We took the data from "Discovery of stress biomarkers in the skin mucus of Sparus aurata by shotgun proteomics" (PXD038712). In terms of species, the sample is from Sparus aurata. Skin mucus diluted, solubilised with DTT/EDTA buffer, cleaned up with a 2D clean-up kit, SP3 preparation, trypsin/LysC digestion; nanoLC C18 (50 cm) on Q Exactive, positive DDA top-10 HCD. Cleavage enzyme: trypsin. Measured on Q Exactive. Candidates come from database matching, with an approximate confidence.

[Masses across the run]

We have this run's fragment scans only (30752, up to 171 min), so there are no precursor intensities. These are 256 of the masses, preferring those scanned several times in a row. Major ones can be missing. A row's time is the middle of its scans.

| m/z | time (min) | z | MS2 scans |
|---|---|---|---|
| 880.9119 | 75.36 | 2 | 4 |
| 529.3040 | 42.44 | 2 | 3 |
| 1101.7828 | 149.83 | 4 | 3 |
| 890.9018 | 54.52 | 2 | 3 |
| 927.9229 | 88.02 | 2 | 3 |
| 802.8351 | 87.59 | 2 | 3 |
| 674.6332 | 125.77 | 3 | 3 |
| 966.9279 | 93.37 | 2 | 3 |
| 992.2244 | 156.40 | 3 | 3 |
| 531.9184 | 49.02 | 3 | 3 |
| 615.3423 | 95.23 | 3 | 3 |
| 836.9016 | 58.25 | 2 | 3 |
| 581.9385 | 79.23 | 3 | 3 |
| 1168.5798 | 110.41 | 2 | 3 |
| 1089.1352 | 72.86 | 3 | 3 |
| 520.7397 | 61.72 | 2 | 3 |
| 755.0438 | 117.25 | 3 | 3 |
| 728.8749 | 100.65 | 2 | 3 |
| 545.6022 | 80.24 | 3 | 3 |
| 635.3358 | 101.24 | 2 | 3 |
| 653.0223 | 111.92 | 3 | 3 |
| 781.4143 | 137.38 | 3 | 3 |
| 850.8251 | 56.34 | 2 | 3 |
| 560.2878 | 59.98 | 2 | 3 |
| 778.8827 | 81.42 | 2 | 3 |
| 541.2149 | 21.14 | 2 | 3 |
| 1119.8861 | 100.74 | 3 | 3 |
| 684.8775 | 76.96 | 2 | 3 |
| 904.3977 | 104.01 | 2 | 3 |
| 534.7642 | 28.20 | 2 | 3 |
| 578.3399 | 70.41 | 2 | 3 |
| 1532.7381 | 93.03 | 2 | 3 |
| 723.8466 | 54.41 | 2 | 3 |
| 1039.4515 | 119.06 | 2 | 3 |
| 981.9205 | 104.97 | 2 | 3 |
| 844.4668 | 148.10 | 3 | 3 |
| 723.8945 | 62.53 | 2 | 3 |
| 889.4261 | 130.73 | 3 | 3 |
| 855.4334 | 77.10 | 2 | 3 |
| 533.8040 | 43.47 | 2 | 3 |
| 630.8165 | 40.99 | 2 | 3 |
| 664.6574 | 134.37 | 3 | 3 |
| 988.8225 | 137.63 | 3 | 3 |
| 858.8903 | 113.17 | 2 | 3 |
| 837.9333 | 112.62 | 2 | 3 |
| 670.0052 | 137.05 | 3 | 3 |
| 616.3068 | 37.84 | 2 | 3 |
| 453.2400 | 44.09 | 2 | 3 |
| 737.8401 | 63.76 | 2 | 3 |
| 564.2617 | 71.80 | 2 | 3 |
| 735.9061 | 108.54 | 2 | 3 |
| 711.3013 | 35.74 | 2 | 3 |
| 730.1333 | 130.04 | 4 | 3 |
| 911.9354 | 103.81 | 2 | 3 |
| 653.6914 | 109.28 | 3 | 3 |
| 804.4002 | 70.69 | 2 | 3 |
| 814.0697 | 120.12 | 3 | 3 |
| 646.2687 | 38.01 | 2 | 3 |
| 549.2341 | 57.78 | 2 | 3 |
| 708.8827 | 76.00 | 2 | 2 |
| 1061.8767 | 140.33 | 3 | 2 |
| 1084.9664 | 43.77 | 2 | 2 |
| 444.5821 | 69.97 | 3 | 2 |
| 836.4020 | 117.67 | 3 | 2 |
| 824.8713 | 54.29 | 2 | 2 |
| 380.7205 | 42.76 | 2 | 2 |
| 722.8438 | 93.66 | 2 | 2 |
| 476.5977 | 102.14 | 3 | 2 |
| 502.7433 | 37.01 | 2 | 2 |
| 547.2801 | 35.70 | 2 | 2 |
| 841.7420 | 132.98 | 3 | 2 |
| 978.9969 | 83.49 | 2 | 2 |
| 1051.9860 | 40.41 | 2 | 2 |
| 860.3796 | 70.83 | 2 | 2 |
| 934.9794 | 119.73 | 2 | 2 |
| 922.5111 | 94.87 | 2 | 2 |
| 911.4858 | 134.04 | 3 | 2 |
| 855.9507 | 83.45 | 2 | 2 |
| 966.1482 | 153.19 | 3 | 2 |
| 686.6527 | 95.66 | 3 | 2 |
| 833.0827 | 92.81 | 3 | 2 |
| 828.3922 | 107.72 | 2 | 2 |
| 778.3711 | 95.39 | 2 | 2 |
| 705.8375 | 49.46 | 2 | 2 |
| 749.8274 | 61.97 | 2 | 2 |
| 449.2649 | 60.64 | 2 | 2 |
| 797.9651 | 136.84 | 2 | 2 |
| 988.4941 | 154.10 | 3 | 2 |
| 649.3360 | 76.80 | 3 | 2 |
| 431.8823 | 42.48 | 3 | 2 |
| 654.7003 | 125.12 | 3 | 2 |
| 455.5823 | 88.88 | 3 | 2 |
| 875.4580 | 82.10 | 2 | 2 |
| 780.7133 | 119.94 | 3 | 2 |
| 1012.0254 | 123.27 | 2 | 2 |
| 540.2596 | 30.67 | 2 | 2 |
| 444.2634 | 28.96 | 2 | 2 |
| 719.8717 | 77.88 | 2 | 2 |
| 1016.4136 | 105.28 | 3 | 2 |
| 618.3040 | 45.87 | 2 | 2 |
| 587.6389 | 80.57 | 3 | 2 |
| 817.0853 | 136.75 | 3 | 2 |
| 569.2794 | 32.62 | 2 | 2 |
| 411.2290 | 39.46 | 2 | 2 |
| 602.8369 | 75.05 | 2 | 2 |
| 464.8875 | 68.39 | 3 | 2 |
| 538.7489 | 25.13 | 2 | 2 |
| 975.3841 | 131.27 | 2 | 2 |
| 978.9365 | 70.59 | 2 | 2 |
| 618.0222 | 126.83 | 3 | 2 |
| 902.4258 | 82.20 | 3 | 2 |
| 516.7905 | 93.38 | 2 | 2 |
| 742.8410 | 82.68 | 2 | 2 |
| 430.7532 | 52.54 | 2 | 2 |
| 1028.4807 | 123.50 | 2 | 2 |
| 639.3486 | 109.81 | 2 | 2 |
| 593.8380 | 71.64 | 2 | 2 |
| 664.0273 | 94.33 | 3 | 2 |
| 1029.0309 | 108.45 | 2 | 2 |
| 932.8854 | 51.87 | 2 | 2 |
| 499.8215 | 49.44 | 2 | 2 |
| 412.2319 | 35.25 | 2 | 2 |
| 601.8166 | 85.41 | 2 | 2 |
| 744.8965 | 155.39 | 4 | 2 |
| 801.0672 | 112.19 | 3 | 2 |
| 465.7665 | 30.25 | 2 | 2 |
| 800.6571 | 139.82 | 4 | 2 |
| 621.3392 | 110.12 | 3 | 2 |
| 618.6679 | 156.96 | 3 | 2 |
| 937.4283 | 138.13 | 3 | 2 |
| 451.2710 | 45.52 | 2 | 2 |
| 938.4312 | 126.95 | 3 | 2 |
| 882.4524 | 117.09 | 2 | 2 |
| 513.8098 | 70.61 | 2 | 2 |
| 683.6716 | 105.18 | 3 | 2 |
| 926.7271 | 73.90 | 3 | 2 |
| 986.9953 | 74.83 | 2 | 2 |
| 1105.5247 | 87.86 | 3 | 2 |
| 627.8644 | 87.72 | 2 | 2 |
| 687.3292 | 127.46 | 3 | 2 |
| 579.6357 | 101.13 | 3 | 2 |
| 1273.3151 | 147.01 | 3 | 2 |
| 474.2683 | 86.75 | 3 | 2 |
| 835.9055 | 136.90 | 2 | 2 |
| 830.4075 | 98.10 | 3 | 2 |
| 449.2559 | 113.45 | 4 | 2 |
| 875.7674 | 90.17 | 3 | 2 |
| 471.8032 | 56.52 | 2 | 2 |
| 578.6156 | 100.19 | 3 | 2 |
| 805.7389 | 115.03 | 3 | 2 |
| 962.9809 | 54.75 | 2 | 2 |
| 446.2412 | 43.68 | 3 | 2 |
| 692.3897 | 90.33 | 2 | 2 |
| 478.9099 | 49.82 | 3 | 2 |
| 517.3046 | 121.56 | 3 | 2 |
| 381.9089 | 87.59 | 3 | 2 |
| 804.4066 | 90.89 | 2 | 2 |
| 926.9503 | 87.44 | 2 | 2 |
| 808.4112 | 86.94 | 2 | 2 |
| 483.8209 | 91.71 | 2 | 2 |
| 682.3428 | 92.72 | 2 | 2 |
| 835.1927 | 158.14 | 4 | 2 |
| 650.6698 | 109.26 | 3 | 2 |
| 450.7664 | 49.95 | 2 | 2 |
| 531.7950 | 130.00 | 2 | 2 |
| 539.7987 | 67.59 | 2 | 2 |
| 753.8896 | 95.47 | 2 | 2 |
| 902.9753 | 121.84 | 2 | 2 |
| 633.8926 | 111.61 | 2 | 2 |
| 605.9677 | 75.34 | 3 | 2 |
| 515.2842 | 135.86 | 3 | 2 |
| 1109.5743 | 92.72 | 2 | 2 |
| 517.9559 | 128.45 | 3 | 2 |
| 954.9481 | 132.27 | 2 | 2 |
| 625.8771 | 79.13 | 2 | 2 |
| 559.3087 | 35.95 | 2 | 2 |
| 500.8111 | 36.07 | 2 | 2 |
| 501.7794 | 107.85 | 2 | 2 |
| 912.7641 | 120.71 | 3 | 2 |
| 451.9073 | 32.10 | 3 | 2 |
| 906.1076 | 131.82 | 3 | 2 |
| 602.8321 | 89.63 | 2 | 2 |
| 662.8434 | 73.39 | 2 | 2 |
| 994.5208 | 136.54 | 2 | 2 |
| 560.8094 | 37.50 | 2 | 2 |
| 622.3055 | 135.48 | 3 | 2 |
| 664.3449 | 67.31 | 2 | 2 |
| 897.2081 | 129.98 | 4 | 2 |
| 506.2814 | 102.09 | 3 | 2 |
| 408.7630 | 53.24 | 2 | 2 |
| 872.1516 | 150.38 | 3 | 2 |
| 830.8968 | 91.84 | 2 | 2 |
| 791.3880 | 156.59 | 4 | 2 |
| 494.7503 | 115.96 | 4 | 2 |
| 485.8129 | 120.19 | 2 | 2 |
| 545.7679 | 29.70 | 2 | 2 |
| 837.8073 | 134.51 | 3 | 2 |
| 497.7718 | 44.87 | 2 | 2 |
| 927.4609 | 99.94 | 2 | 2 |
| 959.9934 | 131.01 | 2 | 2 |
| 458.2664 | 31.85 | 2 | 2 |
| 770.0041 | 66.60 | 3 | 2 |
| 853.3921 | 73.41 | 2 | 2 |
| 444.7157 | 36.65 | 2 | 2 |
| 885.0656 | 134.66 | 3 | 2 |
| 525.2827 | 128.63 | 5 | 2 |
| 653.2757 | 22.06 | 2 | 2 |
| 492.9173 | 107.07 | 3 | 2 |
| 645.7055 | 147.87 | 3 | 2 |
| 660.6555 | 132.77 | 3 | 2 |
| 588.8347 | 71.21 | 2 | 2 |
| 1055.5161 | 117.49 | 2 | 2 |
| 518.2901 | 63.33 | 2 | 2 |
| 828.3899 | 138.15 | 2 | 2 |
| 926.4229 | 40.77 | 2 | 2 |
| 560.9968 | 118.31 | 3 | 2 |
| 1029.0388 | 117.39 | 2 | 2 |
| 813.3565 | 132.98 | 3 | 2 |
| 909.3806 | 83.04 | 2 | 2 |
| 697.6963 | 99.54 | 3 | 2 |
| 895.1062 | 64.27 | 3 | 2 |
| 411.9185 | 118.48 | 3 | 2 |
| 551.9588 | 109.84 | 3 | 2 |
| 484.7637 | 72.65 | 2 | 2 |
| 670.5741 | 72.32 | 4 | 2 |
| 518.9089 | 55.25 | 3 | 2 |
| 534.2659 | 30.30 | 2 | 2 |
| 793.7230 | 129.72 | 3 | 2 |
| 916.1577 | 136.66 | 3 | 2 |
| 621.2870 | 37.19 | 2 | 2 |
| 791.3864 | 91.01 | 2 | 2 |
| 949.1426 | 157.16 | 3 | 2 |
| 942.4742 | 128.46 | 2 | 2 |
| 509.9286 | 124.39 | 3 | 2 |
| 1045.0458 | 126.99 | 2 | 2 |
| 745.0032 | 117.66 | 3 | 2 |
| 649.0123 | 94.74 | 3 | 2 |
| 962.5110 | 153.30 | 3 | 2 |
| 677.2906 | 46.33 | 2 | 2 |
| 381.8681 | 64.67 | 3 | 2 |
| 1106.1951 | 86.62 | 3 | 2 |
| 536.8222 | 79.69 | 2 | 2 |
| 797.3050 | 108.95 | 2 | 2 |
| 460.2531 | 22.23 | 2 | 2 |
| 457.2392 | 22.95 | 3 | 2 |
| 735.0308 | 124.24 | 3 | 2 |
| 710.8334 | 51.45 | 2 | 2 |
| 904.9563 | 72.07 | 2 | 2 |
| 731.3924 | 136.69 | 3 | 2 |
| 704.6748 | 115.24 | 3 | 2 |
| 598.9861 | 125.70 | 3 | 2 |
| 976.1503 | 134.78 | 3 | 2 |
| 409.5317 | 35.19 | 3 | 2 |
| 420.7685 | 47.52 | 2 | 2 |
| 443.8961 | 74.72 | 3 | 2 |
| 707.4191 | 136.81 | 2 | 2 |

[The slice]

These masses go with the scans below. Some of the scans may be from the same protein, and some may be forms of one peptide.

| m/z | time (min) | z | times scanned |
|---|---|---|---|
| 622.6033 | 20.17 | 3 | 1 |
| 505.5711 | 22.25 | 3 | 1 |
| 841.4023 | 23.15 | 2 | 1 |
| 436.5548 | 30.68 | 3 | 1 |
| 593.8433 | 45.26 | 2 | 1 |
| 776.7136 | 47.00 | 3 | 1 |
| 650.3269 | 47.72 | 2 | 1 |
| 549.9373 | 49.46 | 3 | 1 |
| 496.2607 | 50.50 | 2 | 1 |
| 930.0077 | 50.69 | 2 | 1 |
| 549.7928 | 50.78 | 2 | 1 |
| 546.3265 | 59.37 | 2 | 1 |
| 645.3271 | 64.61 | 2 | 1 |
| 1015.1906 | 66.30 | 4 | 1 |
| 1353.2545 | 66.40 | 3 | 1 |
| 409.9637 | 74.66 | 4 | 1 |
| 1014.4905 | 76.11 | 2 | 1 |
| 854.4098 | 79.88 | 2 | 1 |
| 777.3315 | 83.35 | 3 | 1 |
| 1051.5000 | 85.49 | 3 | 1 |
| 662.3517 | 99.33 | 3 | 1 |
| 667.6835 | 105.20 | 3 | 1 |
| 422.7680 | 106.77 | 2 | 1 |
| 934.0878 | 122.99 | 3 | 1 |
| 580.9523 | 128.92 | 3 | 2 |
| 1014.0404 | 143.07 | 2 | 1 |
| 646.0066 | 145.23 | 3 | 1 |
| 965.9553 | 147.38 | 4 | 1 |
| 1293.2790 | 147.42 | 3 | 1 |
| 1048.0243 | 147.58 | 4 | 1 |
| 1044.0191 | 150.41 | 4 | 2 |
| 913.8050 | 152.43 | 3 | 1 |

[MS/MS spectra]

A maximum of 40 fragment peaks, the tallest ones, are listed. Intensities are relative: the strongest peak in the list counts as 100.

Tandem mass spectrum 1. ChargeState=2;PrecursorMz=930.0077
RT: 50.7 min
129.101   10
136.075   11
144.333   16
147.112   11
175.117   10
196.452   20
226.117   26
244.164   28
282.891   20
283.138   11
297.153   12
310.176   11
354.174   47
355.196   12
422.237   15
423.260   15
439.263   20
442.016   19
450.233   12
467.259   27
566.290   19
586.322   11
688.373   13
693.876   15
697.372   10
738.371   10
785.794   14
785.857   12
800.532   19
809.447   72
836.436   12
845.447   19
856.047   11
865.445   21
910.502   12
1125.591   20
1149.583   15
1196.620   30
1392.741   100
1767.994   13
Fragment matches:
1392.741,y14
809.447,y8
354.174,internal-GPQA
1196.620,y12
244.164,y2
467.259,b5
226.117,internal-PQ
439.263,a5
1125.591,y11
566.290,internal-PPTAAQ
355.196,y3-NH3
450.233,b5-NH3
836.436,y17-NH3^2+
297.153,internal-PQA
910.502,y9
147.112,y1
283.138,internal-GPQ
129.101,y1-H2O
Interpretation: IGPQAPVASQTPPTAAQPK (very likely, 90%)

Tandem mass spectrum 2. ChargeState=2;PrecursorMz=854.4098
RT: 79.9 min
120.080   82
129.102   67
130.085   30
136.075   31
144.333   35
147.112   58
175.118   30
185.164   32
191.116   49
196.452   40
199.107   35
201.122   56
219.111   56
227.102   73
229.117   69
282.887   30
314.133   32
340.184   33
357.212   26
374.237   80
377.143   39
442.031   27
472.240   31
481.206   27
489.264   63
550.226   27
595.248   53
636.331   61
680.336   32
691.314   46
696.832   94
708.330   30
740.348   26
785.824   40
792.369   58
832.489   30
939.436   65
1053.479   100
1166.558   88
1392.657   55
Fragment matches:
1053.479,y10
696.832,y13^2+
1166.558,y11
120.080,immonium F
227.102,internal-PE
229.117,b2
129.102,y1-H2O
939.436,y9
147.112,y1
792.369,y8
201.122,a2
1392.657,y13
691.314,y7
199.107,internal-PE-CO
340.184,internal-PEL
314.133,internal-ESP
130.085,y1-NH3
740.348,y14^2+
Interpretation: VESPELNFTGDEGSVK (near certain, 99%)

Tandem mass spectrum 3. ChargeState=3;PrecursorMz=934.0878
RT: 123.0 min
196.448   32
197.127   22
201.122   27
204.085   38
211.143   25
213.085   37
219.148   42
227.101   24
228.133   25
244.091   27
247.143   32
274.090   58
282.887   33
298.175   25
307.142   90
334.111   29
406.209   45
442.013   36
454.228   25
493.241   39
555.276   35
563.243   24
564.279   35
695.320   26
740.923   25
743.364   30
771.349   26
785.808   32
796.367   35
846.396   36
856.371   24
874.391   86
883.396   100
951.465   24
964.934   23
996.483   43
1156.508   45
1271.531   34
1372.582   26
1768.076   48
Fragment matches:
883.396,y8
307.142,y2
874.391,b8
406.209,y3
1156.508,y10
996.483,y9
219.148,a2
493.241,y4
213.085,internal-PD
846.396,a8
564.279,y5
555.276,internal-PIENT
796.367,y7
1271.531,y11
247.143,b2
244.091,internal-EN
201.122,internal-LS
1372.582,y12
695.320,y6
211.143,internal-PI
454.228,internal-PIEN
563.243,b5
856.371,b8-H2O
197.127,internal-VP
Interpretation: FVSDNPDVPIENTTDC(+57.02)LSTMASVC(+57.02)K (near certain, 99%)

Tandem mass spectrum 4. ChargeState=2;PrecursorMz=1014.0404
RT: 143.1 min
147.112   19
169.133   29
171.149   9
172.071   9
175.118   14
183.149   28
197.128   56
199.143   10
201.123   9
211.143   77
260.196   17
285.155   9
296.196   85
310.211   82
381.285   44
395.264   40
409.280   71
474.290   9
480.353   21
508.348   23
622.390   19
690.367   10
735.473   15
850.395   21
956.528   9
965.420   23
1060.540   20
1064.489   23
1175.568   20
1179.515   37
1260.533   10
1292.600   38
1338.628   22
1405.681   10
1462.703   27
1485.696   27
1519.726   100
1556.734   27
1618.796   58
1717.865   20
Fragment matches:
1519.726,y14
296.196,internal-PVV
310.211,b3
211.143,b2
409.280,b4
1618.796,y15
197.128,internal-PV
381.285,a4
395.264,internal-PVVV
1292.600,y11
1179.515,y10
169.133,internal-PV-CO
183.149,a2
1462.703,y13
965.420,y8
508.348,b5
1064.489,y9
850.395,y7
480.353,a5
1717.865,y16
147.112,y1
622.390,b7
260.196,y2
735.473,b8
199.143,internal-VV
1405.681,y12
690.367,y6
474.290,y4
171.149,internal-VV-CO
Interpretation: LPVVVGGLLDVDC(+57.02)SEDVIK (near certain, 99%)

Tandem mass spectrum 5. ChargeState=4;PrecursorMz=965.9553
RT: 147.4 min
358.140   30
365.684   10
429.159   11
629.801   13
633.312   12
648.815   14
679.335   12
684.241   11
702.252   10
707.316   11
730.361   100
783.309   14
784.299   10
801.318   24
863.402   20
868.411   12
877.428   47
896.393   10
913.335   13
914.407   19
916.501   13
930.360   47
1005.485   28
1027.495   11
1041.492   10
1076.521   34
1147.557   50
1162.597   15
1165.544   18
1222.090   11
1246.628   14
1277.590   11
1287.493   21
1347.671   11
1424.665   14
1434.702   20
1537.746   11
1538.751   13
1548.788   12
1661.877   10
Fragment matches:
730.361,y7
1147.557,y11
877.428,y8
930.360,b8
1076.521,y10
358.140,internal-EPM
1005.485,y9
801.318,b7
1287.493,b11
1434.702,y14
1246.628,y12
783.309,b7-H2O
913.335,b8-NH3
633.312,y6
429.159,internal-PSED
1347.671,y13
1222.090,y24-H2O^2+
784.299,b7-NH3
365.684,y7^2+
Interpretation: VAEEENEEPMEIPSEDDGTVLLSTVAAQFPGAC(+57.02)GLR (very likely, 90%)

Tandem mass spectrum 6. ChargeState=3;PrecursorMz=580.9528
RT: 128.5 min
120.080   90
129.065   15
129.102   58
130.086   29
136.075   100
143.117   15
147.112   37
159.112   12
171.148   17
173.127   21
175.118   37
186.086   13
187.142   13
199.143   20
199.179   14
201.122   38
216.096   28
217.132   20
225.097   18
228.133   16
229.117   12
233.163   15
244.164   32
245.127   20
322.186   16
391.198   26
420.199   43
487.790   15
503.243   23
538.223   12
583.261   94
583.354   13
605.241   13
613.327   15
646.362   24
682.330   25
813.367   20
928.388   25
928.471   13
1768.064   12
Fragment matches:
136.075,immonium Y
583.261,y5
420.199,y4
175.118,y1
216.096,b2
928.388,y8
682.330,y6
813.367,y7
613.327,b6
928.471,b9
Interpretation: TNIGQVTVDMVYGGMR (near certain, 99%)

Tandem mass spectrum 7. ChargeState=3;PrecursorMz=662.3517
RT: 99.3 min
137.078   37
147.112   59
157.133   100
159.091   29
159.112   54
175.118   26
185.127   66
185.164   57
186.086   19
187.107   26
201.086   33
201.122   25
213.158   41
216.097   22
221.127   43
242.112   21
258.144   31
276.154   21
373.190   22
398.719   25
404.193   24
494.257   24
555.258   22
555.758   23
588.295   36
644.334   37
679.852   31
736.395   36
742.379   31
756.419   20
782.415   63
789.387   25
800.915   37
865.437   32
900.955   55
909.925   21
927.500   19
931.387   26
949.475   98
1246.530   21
Fragment matches:
157.133,a2
185.127,b2
147.112,y1
900.955,y17^2+
644.334,y12^2+
800.915,y15^2+
736.395,y14^2+
588.295,y6
865.437,y16^2+
679.852,y13^2+
258.144,y2-H2O
216.097,internal-AGS
276.154,y2
Interpretation: ALAEELAPERGFLPAGSEK (near certain, 99%)

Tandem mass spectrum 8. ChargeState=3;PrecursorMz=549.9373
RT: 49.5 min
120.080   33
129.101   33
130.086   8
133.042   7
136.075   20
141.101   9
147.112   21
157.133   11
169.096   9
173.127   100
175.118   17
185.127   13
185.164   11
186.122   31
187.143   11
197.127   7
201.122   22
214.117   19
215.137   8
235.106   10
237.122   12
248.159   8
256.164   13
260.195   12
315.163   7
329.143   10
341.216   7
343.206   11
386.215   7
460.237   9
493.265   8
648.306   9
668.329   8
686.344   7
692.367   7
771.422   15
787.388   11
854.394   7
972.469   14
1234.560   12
Fragment matches:
173.127,a2
120.080,immonium F
129.101,y1-H2O
186.122,internal-VN-CO
201.122,b2
147.112,y1
214.117,internal-VN
972.469,y9
260.195,y2
1234.560,y11
787.388,y7
329.143,internal-NVD
130.086,y1-NH3
668.329,y6-H2O
686.344,y6
315.163,b3
Interpretation: TVNVDFGQTSSHDIK (near certain, 99%)

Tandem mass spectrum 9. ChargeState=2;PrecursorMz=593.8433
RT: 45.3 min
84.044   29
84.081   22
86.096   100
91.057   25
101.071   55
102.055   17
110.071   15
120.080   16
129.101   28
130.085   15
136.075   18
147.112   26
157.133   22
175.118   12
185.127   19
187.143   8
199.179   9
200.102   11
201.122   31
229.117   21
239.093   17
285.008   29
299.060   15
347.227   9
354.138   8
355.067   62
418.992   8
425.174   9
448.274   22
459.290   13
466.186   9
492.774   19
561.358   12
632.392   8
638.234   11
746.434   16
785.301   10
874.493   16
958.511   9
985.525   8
Fragment matches:
86.096,immonium L/I
101.071,immonium Q
84.044,immonium Q-NH3
129.101,y1-H2O
147.112,y1
84.081,immonium K-NH3
448.274,y4
157.133,a2
492.774,y9-H2O^2+
185.127,b2
874.493,y8
746.434,y7
130.085,y1-NH3
561.358,y5
347.227,y3
632.392,y6
985.525,y9-NH3
Interpretation: LAQQNAITSLK (near certain, 99%)

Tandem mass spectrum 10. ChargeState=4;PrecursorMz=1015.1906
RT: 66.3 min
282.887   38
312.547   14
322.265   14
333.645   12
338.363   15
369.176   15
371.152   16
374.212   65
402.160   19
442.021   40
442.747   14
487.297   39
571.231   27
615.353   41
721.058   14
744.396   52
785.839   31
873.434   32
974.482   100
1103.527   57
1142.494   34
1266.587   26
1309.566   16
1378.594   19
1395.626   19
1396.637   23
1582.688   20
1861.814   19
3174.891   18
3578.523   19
Fragment matches:
974.482,y8
374.212,y3
1103.527,y9
744.396,y6
615.353,y5
487.297,y4
1142.494,b11
873.434,y7
571.231,b6
1266.587,y10
1396.637,y11 iso1
1378.594,y11-NH3
1395.626,y11
402.160,internal-QSGE
371.152,b4
369.176,internal-PAAE
Interpretation: SDPAAEQEASRPNTSYQDQSGEQGEEYETEEQLQAR (very likely, 90%)

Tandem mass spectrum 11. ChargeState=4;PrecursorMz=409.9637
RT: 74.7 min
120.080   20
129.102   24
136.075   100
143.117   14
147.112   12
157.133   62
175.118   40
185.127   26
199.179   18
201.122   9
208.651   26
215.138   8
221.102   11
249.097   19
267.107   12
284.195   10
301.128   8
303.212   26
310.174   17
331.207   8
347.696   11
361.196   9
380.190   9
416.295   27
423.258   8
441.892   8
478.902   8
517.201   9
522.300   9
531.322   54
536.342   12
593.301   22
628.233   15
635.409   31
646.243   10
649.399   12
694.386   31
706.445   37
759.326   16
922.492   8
Fragment matches:
136.075,immonium Y
157.133,a2
531.322,y4
175.118,y1
694.386,y5
416.295,y3
208.651,y3^2+
185.127,b2
303.212,y2
249.097,internal-EH-H2O
267.107,internal-EH
347.696,y5^2+
517.201,internal-HYTD
380.190,internal-LEH
922.492,y7
441.892,y10^3+
301.128,internal-HY
Interpretation: ALEHYTDLYDIKR (near certain, 99%)

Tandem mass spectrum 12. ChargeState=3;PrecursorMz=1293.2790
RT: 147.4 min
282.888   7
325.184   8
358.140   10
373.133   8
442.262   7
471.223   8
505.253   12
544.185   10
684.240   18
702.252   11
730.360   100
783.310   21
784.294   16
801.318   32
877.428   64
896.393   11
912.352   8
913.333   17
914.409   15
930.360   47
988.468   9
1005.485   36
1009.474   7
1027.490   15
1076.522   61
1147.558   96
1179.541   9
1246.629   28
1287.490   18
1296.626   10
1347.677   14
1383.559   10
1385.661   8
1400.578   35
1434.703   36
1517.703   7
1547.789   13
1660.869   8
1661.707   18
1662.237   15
Fragment matches:
730.360,y7
1147.558,y11
877.428,y8
1076.522,y10
930.360,b8
1005.485,y9
1434.703,y14
1400.578,b12
801.318,b7
1246.629,y12
783.310,b7-H2O
1287.490,b11
913.333,b8-NH3
784.294,b7-NH3
1347.677,y13
1547.789,y15
505.253,y4
358.140,internal-EPM
1383.559,b12-NH3
1660.869,y16
373.133,internal-EEN
471.223,internal-PMEI
912.352,b8-H2O
Interpretation: VAEEENEEPMEIP(+15.99)SEDDGTVLLSTVAAQFPGAC(+57.02)GLR as its M+1 isotope (very likely, 90%)

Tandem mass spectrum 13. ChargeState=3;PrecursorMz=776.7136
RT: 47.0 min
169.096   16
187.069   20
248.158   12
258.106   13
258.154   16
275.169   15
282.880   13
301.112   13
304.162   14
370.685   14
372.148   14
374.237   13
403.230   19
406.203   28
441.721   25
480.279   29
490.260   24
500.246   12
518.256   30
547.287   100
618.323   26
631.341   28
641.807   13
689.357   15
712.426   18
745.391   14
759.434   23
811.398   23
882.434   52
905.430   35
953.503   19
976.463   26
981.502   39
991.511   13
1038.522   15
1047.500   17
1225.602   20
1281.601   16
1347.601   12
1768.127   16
Fragment matches:
547.287,y5
882.434,b8
981.502,b9
905.430,y9
406.203,b7^2+
976.463,y10
618.323,y6
441.721,b8^2+
811.398,b7
187.069,internal-GE
953.503,a9
1047.500,y11
1281.601,b13
258.154,b2
169.096,internal-AP
1038.522,b10
689.357,y7
370.685,b6^2+
301.112,internal-GGGE
258.106,internal-EQ
248.158,y2
1347.601,y15
Interpretation: TRPEQQAAVGGGEAAESAAPAMTK (near certain, 99%)

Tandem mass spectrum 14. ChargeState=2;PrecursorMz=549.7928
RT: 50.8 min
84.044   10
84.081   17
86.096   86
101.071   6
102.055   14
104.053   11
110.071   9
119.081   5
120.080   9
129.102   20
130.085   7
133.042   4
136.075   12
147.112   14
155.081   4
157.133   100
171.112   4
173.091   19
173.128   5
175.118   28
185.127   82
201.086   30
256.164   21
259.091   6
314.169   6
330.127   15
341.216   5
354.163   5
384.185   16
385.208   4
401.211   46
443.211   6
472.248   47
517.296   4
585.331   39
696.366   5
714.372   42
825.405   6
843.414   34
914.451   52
Fragment matches:
157.133,a2
86.096,immonium L/I
185.127,b2
914.451,y8
472.248,y4
401.211,y3
714.372,y6
585.331,y5
843.414,y7
201.086,internal-AE
175.118,y1
256.164,b3
173.091,internal-AE-CO
384.185,y3-NH3
330.127,internal-AEE
102.055,immonium E
84.044,immonium E-H2O
259.091,internal-EE
443.211,internal-LAEE
825.405,y7-H2O
314.169,internal-LAE
696.366,y6-H2O
385.208,b4
Interpretation: ALAEELAPER (near certain, 99%)

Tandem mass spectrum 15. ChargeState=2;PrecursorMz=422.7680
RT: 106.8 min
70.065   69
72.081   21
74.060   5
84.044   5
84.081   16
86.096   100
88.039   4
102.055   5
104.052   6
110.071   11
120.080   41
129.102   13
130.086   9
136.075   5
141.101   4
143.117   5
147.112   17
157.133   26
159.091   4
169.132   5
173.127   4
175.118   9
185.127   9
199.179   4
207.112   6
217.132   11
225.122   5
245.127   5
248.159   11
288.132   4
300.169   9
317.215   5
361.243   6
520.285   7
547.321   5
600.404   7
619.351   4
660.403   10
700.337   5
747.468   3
Fragment matches:
86.096,immonium L/I
157.133,a2
147.112,y1
84.081,immonium K-NH3
129.102,y1-H2O
248.159,y2
660.403,y5
130.086,y1-NH3
185.127,b2
361.243,y3
74.060,immonium T
547.321,y4
159.091,immonium W
Interpretation: ALLWLTK (near certain, 99%)

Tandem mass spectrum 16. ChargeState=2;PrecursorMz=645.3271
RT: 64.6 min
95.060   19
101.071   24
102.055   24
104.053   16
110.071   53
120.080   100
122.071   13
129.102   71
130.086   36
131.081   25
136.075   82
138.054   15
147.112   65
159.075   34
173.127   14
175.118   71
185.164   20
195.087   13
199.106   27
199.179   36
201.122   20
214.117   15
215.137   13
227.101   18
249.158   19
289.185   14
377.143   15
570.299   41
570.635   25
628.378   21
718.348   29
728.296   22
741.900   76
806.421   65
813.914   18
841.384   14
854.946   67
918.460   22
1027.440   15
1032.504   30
Fragment matches:
129.102,y1-H2O
147.112,y1
130.086,y1-NH3
159.075,b2
1032.504,y9
718.348,y6
131.081,a2
102.055,immonium E
918.460,y8
201.122,y2-NH3
289.185,y3
Interpretation: SAVNSINEWAAK (near certain, 99%)

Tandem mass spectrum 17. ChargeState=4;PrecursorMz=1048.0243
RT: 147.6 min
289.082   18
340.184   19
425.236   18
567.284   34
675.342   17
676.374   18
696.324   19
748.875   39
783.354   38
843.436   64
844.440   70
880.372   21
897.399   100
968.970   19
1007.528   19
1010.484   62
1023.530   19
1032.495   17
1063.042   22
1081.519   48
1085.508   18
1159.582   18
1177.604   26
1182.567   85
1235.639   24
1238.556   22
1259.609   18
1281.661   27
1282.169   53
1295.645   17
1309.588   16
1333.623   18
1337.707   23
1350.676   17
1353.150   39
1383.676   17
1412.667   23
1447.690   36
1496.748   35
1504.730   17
Fragment matches:
897.399,y8
1182.567,y11
1010.484,y9
1081.519,y10
748.875,b14^2+
783.354,y7
1447.690,b27^2+
1496.748,b14
567.284,y5
1235.639,b12
880.372,y8-NH3
1007.528,b10
696.324,y6
1259.609,b23^2+
676.374,b7
1295.645,y12
675.342,b13^2+
Interpretation: AALPSHVVTMLDNFPTNLHPM(+15.99)SQFSAAITALNSESSFAR (very likely, 90%)

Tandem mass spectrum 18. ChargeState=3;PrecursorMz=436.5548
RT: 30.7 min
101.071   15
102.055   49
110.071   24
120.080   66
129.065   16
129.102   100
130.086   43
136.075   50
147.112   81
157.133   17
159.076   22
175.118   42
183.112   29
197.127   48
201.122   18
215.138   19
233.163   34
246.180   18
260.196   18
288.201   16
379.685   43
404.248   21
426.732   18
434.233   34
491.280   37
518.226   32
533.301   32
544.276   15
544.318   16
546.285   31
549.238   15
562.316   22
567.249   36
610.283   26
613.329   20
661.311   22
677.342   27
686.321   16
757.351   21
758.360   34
Fragment matches:
129.102,y1-H2O
147.112,y1
102.055,immonium E
130.086,y1-NH3
491.280,y5
518.226,b4
677.342,y7
562.316,y6
404.248,y4
246.180,y2
Interpretation: KMEEIDASSAVK (near certain, 99%)

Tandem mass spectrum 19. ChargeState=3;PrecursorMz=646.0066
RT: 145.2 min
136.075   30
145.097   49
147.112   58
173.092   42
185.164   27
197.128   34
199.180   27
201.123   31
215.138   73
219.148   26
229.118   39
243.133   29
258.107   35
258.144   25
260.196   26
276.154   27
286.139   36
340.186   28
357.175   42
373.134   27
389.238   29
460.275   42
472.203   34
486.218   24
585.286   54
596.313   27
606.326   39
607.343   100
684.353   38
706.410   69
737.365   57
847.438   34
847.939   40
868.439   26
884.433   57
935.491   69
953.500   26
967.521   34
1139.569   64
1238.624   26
Fragment matches:
607.343,y5
215.138,internal-LE-CO
706.410,y6
1139.569,y11
147.112,y1
585.286,b6
357.175,b4
460.275,y4
229.118,b2
684.353,b7
286.139,internal-GEV
258.107,internal-AGE
967.521,y9
201.123,a2
243.133,internal-LE
389.238,y3
276.154,y2
373.134,internal-DAGE
258.144,y2-H2O
486.218,b5
Interpretation: LDAGEVVIGDGGFVFALEK (near certain, 99%)

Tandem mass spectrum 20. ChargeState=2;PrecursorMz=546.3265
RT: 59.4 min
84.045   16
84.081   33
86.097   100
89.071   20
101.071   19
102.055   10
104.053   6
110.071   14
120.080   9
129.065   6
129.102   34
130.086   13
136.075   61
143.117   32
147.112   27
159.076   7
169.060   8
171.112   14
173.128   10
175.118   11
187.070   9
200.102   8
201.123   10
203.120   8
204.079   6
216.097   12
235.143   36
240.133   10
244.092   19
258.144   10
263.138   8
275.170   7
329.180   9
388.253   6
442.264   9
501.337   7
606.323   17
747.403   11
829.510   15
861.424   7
Fragment matches:
86.097,immonium L/I
136.075,immonium Y
235.143,a2
129.102,y1-H2O
84.081,immonium K-NH3
147.112,y1
101.071,immonium Q
84.045,immonium Q-NH3
829.510,y7
130.086,y1-NH3
216.097,internal-SQ
258.144,y2-NH3
442.264,internal-SQIL
329.180,internal-SQI
263.138,b2
275.170,y2
501.337,y4
388.253,y3
Interpretation: VYSQILIQK (near certain, 99%)

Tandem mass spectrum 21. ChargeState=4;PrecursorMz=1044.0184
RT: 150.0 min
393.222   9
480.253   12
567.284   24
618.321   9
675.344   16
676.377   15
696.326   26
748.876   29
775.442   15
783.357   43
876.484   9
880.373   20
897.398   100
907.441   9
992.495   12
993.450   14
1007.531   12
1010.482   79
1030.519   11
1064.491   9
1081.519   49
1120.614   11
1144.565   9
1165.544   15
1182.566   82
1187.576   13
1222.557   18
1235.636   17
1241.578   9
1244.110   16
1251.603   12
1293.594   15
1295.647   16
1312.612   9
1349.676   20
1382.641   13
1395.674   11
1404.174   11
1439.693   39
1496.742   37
Against scan 17, the neutral mass is about 16.02 Da lighter. Shared peaks include that scan's y5, y6, y7, y8, y9, y10, y11 and y12. Shifted by that mass, divided by the ion's charge: scan 17's b23^2+ to 1251.603, b27^2+ to 1439.693.
Fragment matches:
897.398,y8
1182.566,y11
1010.482,y9
1081.519,y10
783.357,y7
1439.693,b27^2+
1496.742,b14
748.876,b14^2+
696.326,y6
567.284,y5
880.373,y8-NH3
1349.676,b13
1235.636,b12
1295.647,y12
675.344,b13^2+
676.377,b7
775.442,b8
1165.544,y11-NH3
993.450,y9-NH3
1187.576,b22^2+
1007.531,b10
1251.603,b23^2+
480.253,y4
1120.614,b11
1395.674,b26-NH3^2+
1404.174,b26^2+
618.321,b12^2+
876.484,b9
1064.491,y10-NH3
393.222,y3
Interpretation: AALPSHVVTMLDNFPTNLHPMSQFSAAITALNSESSFAR (near certain, 99%)

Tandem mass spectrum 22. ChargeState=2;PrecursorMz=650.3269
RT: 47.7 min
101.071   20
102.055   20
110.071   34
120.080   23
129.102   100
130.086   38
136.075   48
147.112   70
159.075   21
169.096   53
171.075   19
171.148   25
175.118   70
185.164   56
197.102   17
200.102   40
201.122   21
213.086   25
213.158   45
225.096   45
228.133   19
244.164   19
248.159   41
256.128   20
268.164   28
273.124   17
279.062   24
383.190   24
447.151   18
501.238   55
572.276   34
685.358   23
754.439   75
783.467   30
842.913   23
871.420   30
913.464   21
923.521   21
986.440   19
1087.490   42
Fragment matches:
175.118,y1
185.164,a2
501.238,y4
213.158,b2
1087.490,y10
572.276,y5
871.420,y8
685.358,y6
102.055,immonium E
986.440,y9
Interpretation: VLTDGELAPNDR (very likely, 90%)

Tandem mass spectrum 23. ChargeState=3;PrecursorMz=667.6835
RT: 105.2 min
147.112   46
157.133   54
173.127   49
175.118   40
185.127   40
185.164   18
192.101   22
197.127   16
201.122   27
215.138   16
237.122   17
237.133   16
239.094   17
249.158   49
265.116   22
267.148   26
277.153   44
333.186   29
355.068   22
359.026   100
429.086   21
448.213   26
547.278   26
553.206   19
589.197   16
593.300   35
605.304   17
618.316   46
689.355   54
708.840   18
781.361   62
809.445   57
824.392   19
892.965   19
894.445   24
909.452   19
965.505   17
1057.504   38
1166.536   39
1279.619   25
Fragment matches:
157.133,a2
689.355,y7
618.316,y6
175.118,y1
185.127,b2
1166.536,y11
333.186,y3
547.278,y5
448.213,y4
1279.619,y12
708.840,y13^2+
Interpretation: LASTLVHLGEYQAAVDSAR (near certain, 99%)

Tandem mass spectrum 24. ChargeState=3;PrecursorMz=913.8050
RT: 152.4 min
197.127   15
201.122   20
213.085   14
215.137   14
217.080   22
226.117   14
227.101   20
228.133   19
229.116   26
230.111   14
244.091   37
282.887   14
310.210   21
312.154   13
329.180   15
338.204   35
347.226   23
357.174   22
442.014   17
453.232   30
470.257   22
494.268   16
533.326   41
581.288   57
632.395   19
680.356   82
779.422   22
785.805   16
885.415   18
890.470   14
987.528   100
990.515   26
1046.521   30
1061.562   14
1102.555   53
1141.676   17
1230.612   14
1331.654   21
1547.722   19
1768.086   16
Fragment matches:
987.528,y9
680.356,b6
581.288,b5
1102.555,y10
533.326,y5
244.091,internal-DQ
338.204,b3
453.232,b4
990.515,b9-H2O
229.116,internal-ID
347.226,y3
217.080,internal-SE
470.257,internal-LIDQ
357.174,internal-IDQ
779.422,b7
1331.654,y12
310.210,a3
227.101,internal-PE
201.122,internal-LS
632.395,y6
1547.722,y14
228.133,internal-QV
494.268,y9^2+
197.127,a2
329.180,internal-VQT
890.470,y8
1061.562,b10-H2O
213.085,internal-DP
230.111,internal-QT
215.137,y4-NH3^2+
1230.612,y11
Interpretation: (-17.03)-QLIDQVVQTALSETQDPEEVSVTVK (near certain, 99%)

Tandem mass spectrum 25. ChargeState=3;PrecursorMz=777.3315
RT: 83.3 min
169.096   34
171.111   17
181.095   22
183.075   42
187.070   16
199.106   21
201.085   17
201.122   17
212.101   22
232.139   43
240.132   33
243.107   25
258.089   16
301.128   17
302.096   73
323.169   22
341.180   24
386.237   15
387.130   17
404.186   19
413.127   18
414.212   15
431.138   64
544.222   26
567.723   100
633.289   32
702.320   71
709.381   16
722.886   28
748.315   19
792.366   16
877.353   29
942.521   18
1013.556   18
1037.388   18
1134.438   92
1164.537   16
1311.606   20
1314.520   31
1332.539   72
Fragment matches:
567.723,y10^2+
1134.438,y10
302.096,internal-ADD
1332.539,y12
431.138,b4
232.139,y2
183.075,b2-H2O
169.096,internal-PA
240.132,internal-PAA
633.289,y6
1314.520,y12-H2O
877.353,y8
544.222,b5
341.180,internal-PAAT
212.101,internal-NP
181.095,internal-TP-H2O
199.106,internal-TP
404.186,y4
748.315,y7
413.127,b4-H2O
1037.388,y9
171.111,internal-TP-CO
387.130,internal-PC(+57.02)E
201.085,b2
187.070,internal-AD
258.089,internal-PC(+57.02)
Interpretation: (+42.01)-SADDLNPAATPTPC(+57.02)EDTQGDGR (near certain, 99%)

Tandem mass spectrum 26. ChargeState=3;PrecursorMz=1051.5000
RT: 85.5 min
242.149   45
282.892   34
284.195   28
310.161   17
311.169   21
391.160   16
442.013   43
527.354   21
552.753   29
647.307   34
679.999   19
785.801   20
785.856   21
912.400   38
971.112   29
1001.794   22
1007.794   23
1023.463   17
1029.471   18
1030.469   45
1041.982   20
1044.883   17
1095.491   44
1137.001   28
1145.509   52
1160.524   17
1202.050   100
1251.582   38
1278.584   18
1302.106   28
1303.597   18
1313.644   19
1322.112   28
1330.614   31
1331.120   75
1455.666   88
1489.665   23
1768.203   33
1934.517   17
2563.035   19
Fragment matches: no assignments
Interpretation: unassigned

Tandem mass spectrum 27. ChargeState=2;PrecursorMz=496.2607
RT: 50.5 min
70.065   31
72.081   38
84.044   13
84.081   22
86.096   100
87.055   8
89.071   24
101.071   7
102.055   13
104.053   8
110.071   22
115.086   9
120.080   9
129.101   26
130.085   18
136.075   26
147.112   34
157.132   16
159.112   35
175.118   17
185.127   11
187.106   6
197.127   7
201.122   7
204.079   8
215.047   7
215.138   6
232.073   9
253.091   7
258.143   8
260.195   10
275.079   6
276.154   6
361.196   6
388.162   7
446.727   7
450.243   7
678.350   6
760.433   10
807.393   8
Fragment matches:
86.096,immonium L/I
72.081,immonium V
175.118,y1
157.132,a2
84.044,immonium E-H2O
102.055,immonium E
185.127,b2
120.080,immonium F
807.393,y6
101.071,immonium Q
450.243,y3
678.350,y5
Interpretation: LAEEVFQR (likely, 70%)

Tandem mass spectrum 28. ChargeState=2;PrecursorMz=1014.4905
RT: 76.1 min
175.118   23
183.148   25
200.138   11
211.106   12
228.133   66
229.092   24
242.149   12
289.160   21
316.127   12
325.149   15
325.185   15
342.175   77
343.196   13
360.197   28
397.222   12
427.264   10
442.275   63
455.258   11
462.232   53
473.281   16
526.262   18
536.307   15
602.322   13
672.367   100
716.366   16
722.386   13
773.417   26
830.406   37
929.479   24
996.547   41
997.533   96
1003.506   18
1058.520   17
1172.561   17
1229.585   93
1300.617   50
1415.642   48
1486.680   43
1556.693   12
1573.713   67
Fragment matches:
1229.585,y11
342.175,b3
1573.713,y15
228.133,b2
1300.617,y12
1415.642,y13
1486.680,y14
830.406,y7
360.197,y3
229.092,internal-NN
929.479,y8
175.118,y1
289.160,y2
1058.520,y9
1172.561,y10
473.281,y4
716.366,y6
325.149,b3-NH3
602.322,y5
1556.693,y15-NH3
211.106,b2-NH3
455.258,b4
200.138,a2
427.264,a4
Interpretation: INNLSADAGNEVNNELANR (near certain, 99%)

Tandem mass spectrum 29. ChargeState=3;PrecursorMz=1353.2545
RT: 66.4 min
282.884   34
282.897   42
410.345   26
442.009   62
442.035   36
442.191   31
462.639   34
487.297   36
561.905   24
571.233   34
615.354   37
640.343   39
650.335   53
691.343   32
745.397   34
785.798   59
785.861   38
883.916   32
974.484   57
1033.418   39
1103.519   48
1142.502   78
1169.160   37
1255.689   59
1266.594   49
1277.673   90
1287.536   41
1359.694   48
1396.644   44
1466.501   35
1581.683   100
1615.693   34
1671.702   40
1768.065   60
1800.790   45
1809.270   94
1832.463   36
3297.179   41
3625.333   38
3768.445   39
The same neutral mass as scan 10, in a different charge state and at about the same time. Recurring here: scan 10's b6, b11, y4, y5, y8, y9 and y10.
Fragment matches:
1581.683,y13
1142.502,b11
974.484,y8
1266.594,y10
1103.519,y9
1671.702,y29-NH3^2+
615.354,y5
487.297,y4
571.233,b6
1615.693,y28^2+
442.191,b5
Interpretation: SDPAAEQEASRPNTSYQDQSGEQGEEYETEEQLQAR (very likely, 90%)

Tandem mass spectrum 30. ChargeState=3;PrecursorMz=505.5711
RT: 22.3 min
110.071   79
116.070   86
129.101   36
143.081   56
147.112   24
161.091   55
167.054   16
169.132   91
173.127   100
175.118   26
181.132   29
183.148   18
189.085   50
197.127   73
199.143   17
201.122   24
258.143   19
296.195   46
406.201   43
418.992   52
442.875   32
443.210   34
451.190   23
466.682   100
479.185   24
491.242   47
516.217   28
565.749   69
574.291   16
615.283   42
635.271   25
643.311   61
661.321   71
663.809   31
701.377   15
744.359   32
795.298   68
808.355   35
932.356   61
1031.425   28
Fragment matches:
466.682,y8^2+
169.132,internal-PV-CO
110.071,immonium H
197.127,internal-PV
565.749,y10^2+
795.298,y7
932.356,y8
161.091,a2
189.085,b2
296.195,internal-PVV
406.201,y4
615.283,y11^2+
443.210,y12^3+ iso1
442.875,y12^3+
663.809,y12^2+
1031.425,y9
516.217,y9^2+
175.118,y1
635.271,y6
258.143,a3
199.143,internal-VV
Interpretation: STPVVVHC(+57.02)NDGSSR (near certain, 99%)

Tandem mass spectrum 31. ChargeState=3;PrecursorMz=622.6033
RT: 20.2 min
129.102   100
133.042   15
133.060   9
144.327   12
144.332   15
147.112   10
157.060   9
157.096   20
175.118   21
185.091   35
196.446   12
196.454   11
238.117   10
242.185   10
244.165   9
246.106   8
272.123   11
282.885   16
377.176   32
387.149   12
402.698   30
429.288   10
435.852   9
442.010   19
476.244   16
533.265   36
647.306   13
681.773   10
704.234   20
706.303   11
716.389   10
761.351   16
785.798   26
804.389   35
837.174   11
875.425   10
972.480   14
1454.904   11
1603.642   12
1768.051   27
Fragment matches:
533.265,y5
377.176,y3
175.118,y1
476.244,y4
761.351,y7
133.042,immonium C(cam)
647.306,y6
242.185,b2
Interpretation: LKPSSDDSDC(+57.02)NNGVSDR (very likely, 90%)

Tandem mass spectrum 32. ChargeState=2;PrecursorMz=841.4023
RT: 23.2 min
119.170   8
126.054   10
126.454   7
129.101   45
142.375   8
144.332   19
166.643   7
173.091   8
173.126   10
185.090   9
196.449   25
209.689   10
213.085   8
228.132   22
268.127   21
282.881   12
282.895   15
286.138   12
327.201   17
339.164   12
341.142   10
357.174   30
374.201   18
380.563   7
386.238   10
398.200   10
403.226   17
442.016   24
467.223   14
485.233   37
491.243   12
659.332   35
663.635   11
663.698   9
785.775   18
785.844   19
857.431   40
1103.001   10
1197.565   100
Fragment matches:
1197.565,y12
129.101,y1-H2O
857.431,y9
485.233,b5
659.332,y7
357.174,b4
268.127,b3-H2O
467.223,b5-H2O
286.138,b3
339.164,b4-H2O
491.243,y5
341.142,internal-PEN
398.200,internal-PTAQ
185.090,b2
173.091,internal-TA
Interpretation: SPTAQPENPTPAAGSEK (very likely, 90%)

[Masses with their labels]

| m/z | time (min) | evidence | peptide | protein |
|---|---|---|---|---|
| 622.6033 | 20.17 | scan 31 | LKPSSDDSDC(+57.02)NNGVSDR | ZNF346 |
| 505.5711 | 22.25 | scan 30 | STPVVVHC(+57.02)NDGSSR | ptprc |
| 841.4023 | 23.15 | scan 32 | SPTAQPENPTPAAGSEK | si:dkey-92i15.4 |
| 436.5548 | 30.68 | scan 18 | KMEEIDASSAVK | TARDBP |
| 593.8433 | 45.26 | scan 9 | LAQQNAITSLK | PTK2B |
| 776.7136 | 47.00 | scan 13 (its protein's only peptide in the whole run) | TRPEQQAAVGGGEAAESAAPAMTK | WDR75 (rests on one peptide) |
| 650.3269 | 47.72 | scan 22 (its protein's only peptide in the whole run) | VLTDGELAPNDR | TUT4 (rests on one peptide) |
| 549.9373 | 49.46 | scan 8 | TVNVDFGQTSSHDIK | ptprc |
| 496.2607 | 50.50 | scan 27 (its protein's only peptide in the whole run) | LAEEVFQR (uncertain) | STXBP2, if the peptide is right (rests on one peptide) |
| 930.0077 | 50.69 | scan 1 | IGPQAPVASQTPPTAAQPK | ZNF346 |
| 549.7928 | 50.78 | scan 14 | ALAEELAPER | Betaine-homocysteine methyltransferase (A0A671VFF0) |
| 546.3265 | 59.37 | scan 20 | VYSQILIQK | eps8l1a |
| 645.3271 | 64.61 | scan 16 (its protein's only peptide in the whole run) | SAVNSINEWAAK | SERPINH1 (rests on one peptide) |
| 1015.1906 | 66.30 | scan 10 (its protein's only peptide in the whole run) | SDPAAEQEASRPNTSYQDQSGEQGEEYETEEQLQAR | COQ9 (rests on one peptide) |
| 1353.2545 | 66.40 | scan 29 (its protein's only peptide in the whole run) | SDPAAEQEASRPNTSYQDQSGEQGEEYETEEQLQAR | COQ9 (rests on one peptide) |
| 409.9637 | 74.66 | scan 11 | ALEHYTDLYDIKR | cltca |
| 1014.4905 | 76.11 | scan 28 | INNLSADAGNEVNNELANR | Family with sequence similarity 49 member Ba (A0A671USI8) |
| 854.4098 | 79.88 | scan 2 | VESPELNFTGDEGSVK | PTK2B |
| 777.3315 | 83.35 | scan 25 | (+42.01)-SADDLNPAATPTPC(+57.02)EDTQGDGR | PAFAH1B3 |
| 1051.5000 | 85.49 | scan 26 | unknown | - |
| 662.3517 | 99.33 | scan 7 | ALAEELAPERGFLPAGSEK | Betaine-homocysteine methyltransferase (A0A671VFF0) |
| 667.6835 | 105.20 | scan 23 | LASTLVHLGEYQAAVDSAR | a variant or close relative of cltca |
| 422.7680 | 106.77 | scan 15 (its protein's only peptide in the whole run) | ALLWLTK | rmdn1 (rests on one peptide) |
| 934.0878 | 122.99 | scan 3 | FVSDNPDVPIENTTDC(+57.02)LSTMASVC(+57.02)K | Family with sequence similarity 49 member Ba (A0A671USI8) |
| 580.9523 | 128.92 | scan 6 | TNIGQVTVDMVYGGMR | Citrate synthase (A0A0B4KJH3) |
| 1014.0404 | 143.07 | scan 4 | LPVVVGGLLDVDC(+57.02)SEDVIK | cltca |
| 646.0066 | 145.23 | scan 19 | LDAGEVVIGDGGFVFALEK | Betaine-homocysteine methyltransferase (A0A671VFF0) |
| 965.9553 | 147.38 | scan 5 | VAEEENEEPMEIPSEDDGTVLLSTVAAQFPGAC(+57.02)GLR | TARDBP |
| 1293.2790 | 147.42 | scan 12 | VAEEENEEPMEIP(+15.99)SEDDGTVLLSTVAAQFPGAC(+57.02)GLR as its M+1 isotope | TARDBP |
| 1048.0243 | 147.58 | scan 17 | AALPSHVVTMLDNFPTNLHPM(+15.99)SQFSAAITALNSESSFAR | Citrate synthase (A0A0B4KJH3) |
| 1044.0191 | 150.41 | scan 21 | AALPSHVVTMLDNFPTNLHPMSQFSAAITALNSESSFAR | Citrate synthase (A0A0B4KJH3) |
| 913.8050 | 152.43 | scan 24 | (-17.03)-QLIDQVVQTALSETQDPEEVSVTVK | a variant or close relative of cltca |

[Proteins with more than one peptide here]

- Scans 1 and 31: 2 peptides of Zinc finger protein 346 (ZNF346, A0A671XG34). These scans cover residues 91-107 and 141-159 of its 343 residues.
- Scans 2 and 9: 2 peptides of non-specific protein-tyrosine kinase (PTK2B, A0A671V7Z7). These scans cover residues 22-37 and 941-951 of its 991 residues.
- Scans 3 and 28: 2 peptides of Family with sequence similarity 49 member Ba (LOC115572486, A0A671USI8). These scans cover residues 189-207 and 229-253 of its 347 residues.
- Scans 4, 11, 23 and 24: 4 peptides of Clathrin heavy chain (cltca, A0A671V0B5) or of its close relatives.
- Scans 5, 12 and 18: 2 peptides of TAR DNA-binding protein 43 (TARDBP, A0A671WC67). These scans cover residues 8-43 and 94-105 of its 482 residues.
- Scans 6, 17 and 21: 2 peptides of Citrate synthase (CS, A0A0B4KJH3). These scans cover residues 61-76 and 148-186 of its 469 residues.
- Scans 7, 14 and 19: 3 peptides of Betaine-homocysteine methyltransferase (LOC115592654, A0A671VFF0). These scans cover residues 54-72 and 344-362 of its 440 residues.
- Scans 8 and 30: 2 peptides of Receptor-type tyrosine-protein phosphatase C (ptprc, A0A671Y4P1). These scans cover residues 200-214 and 1194-1207 of its 1361 residues.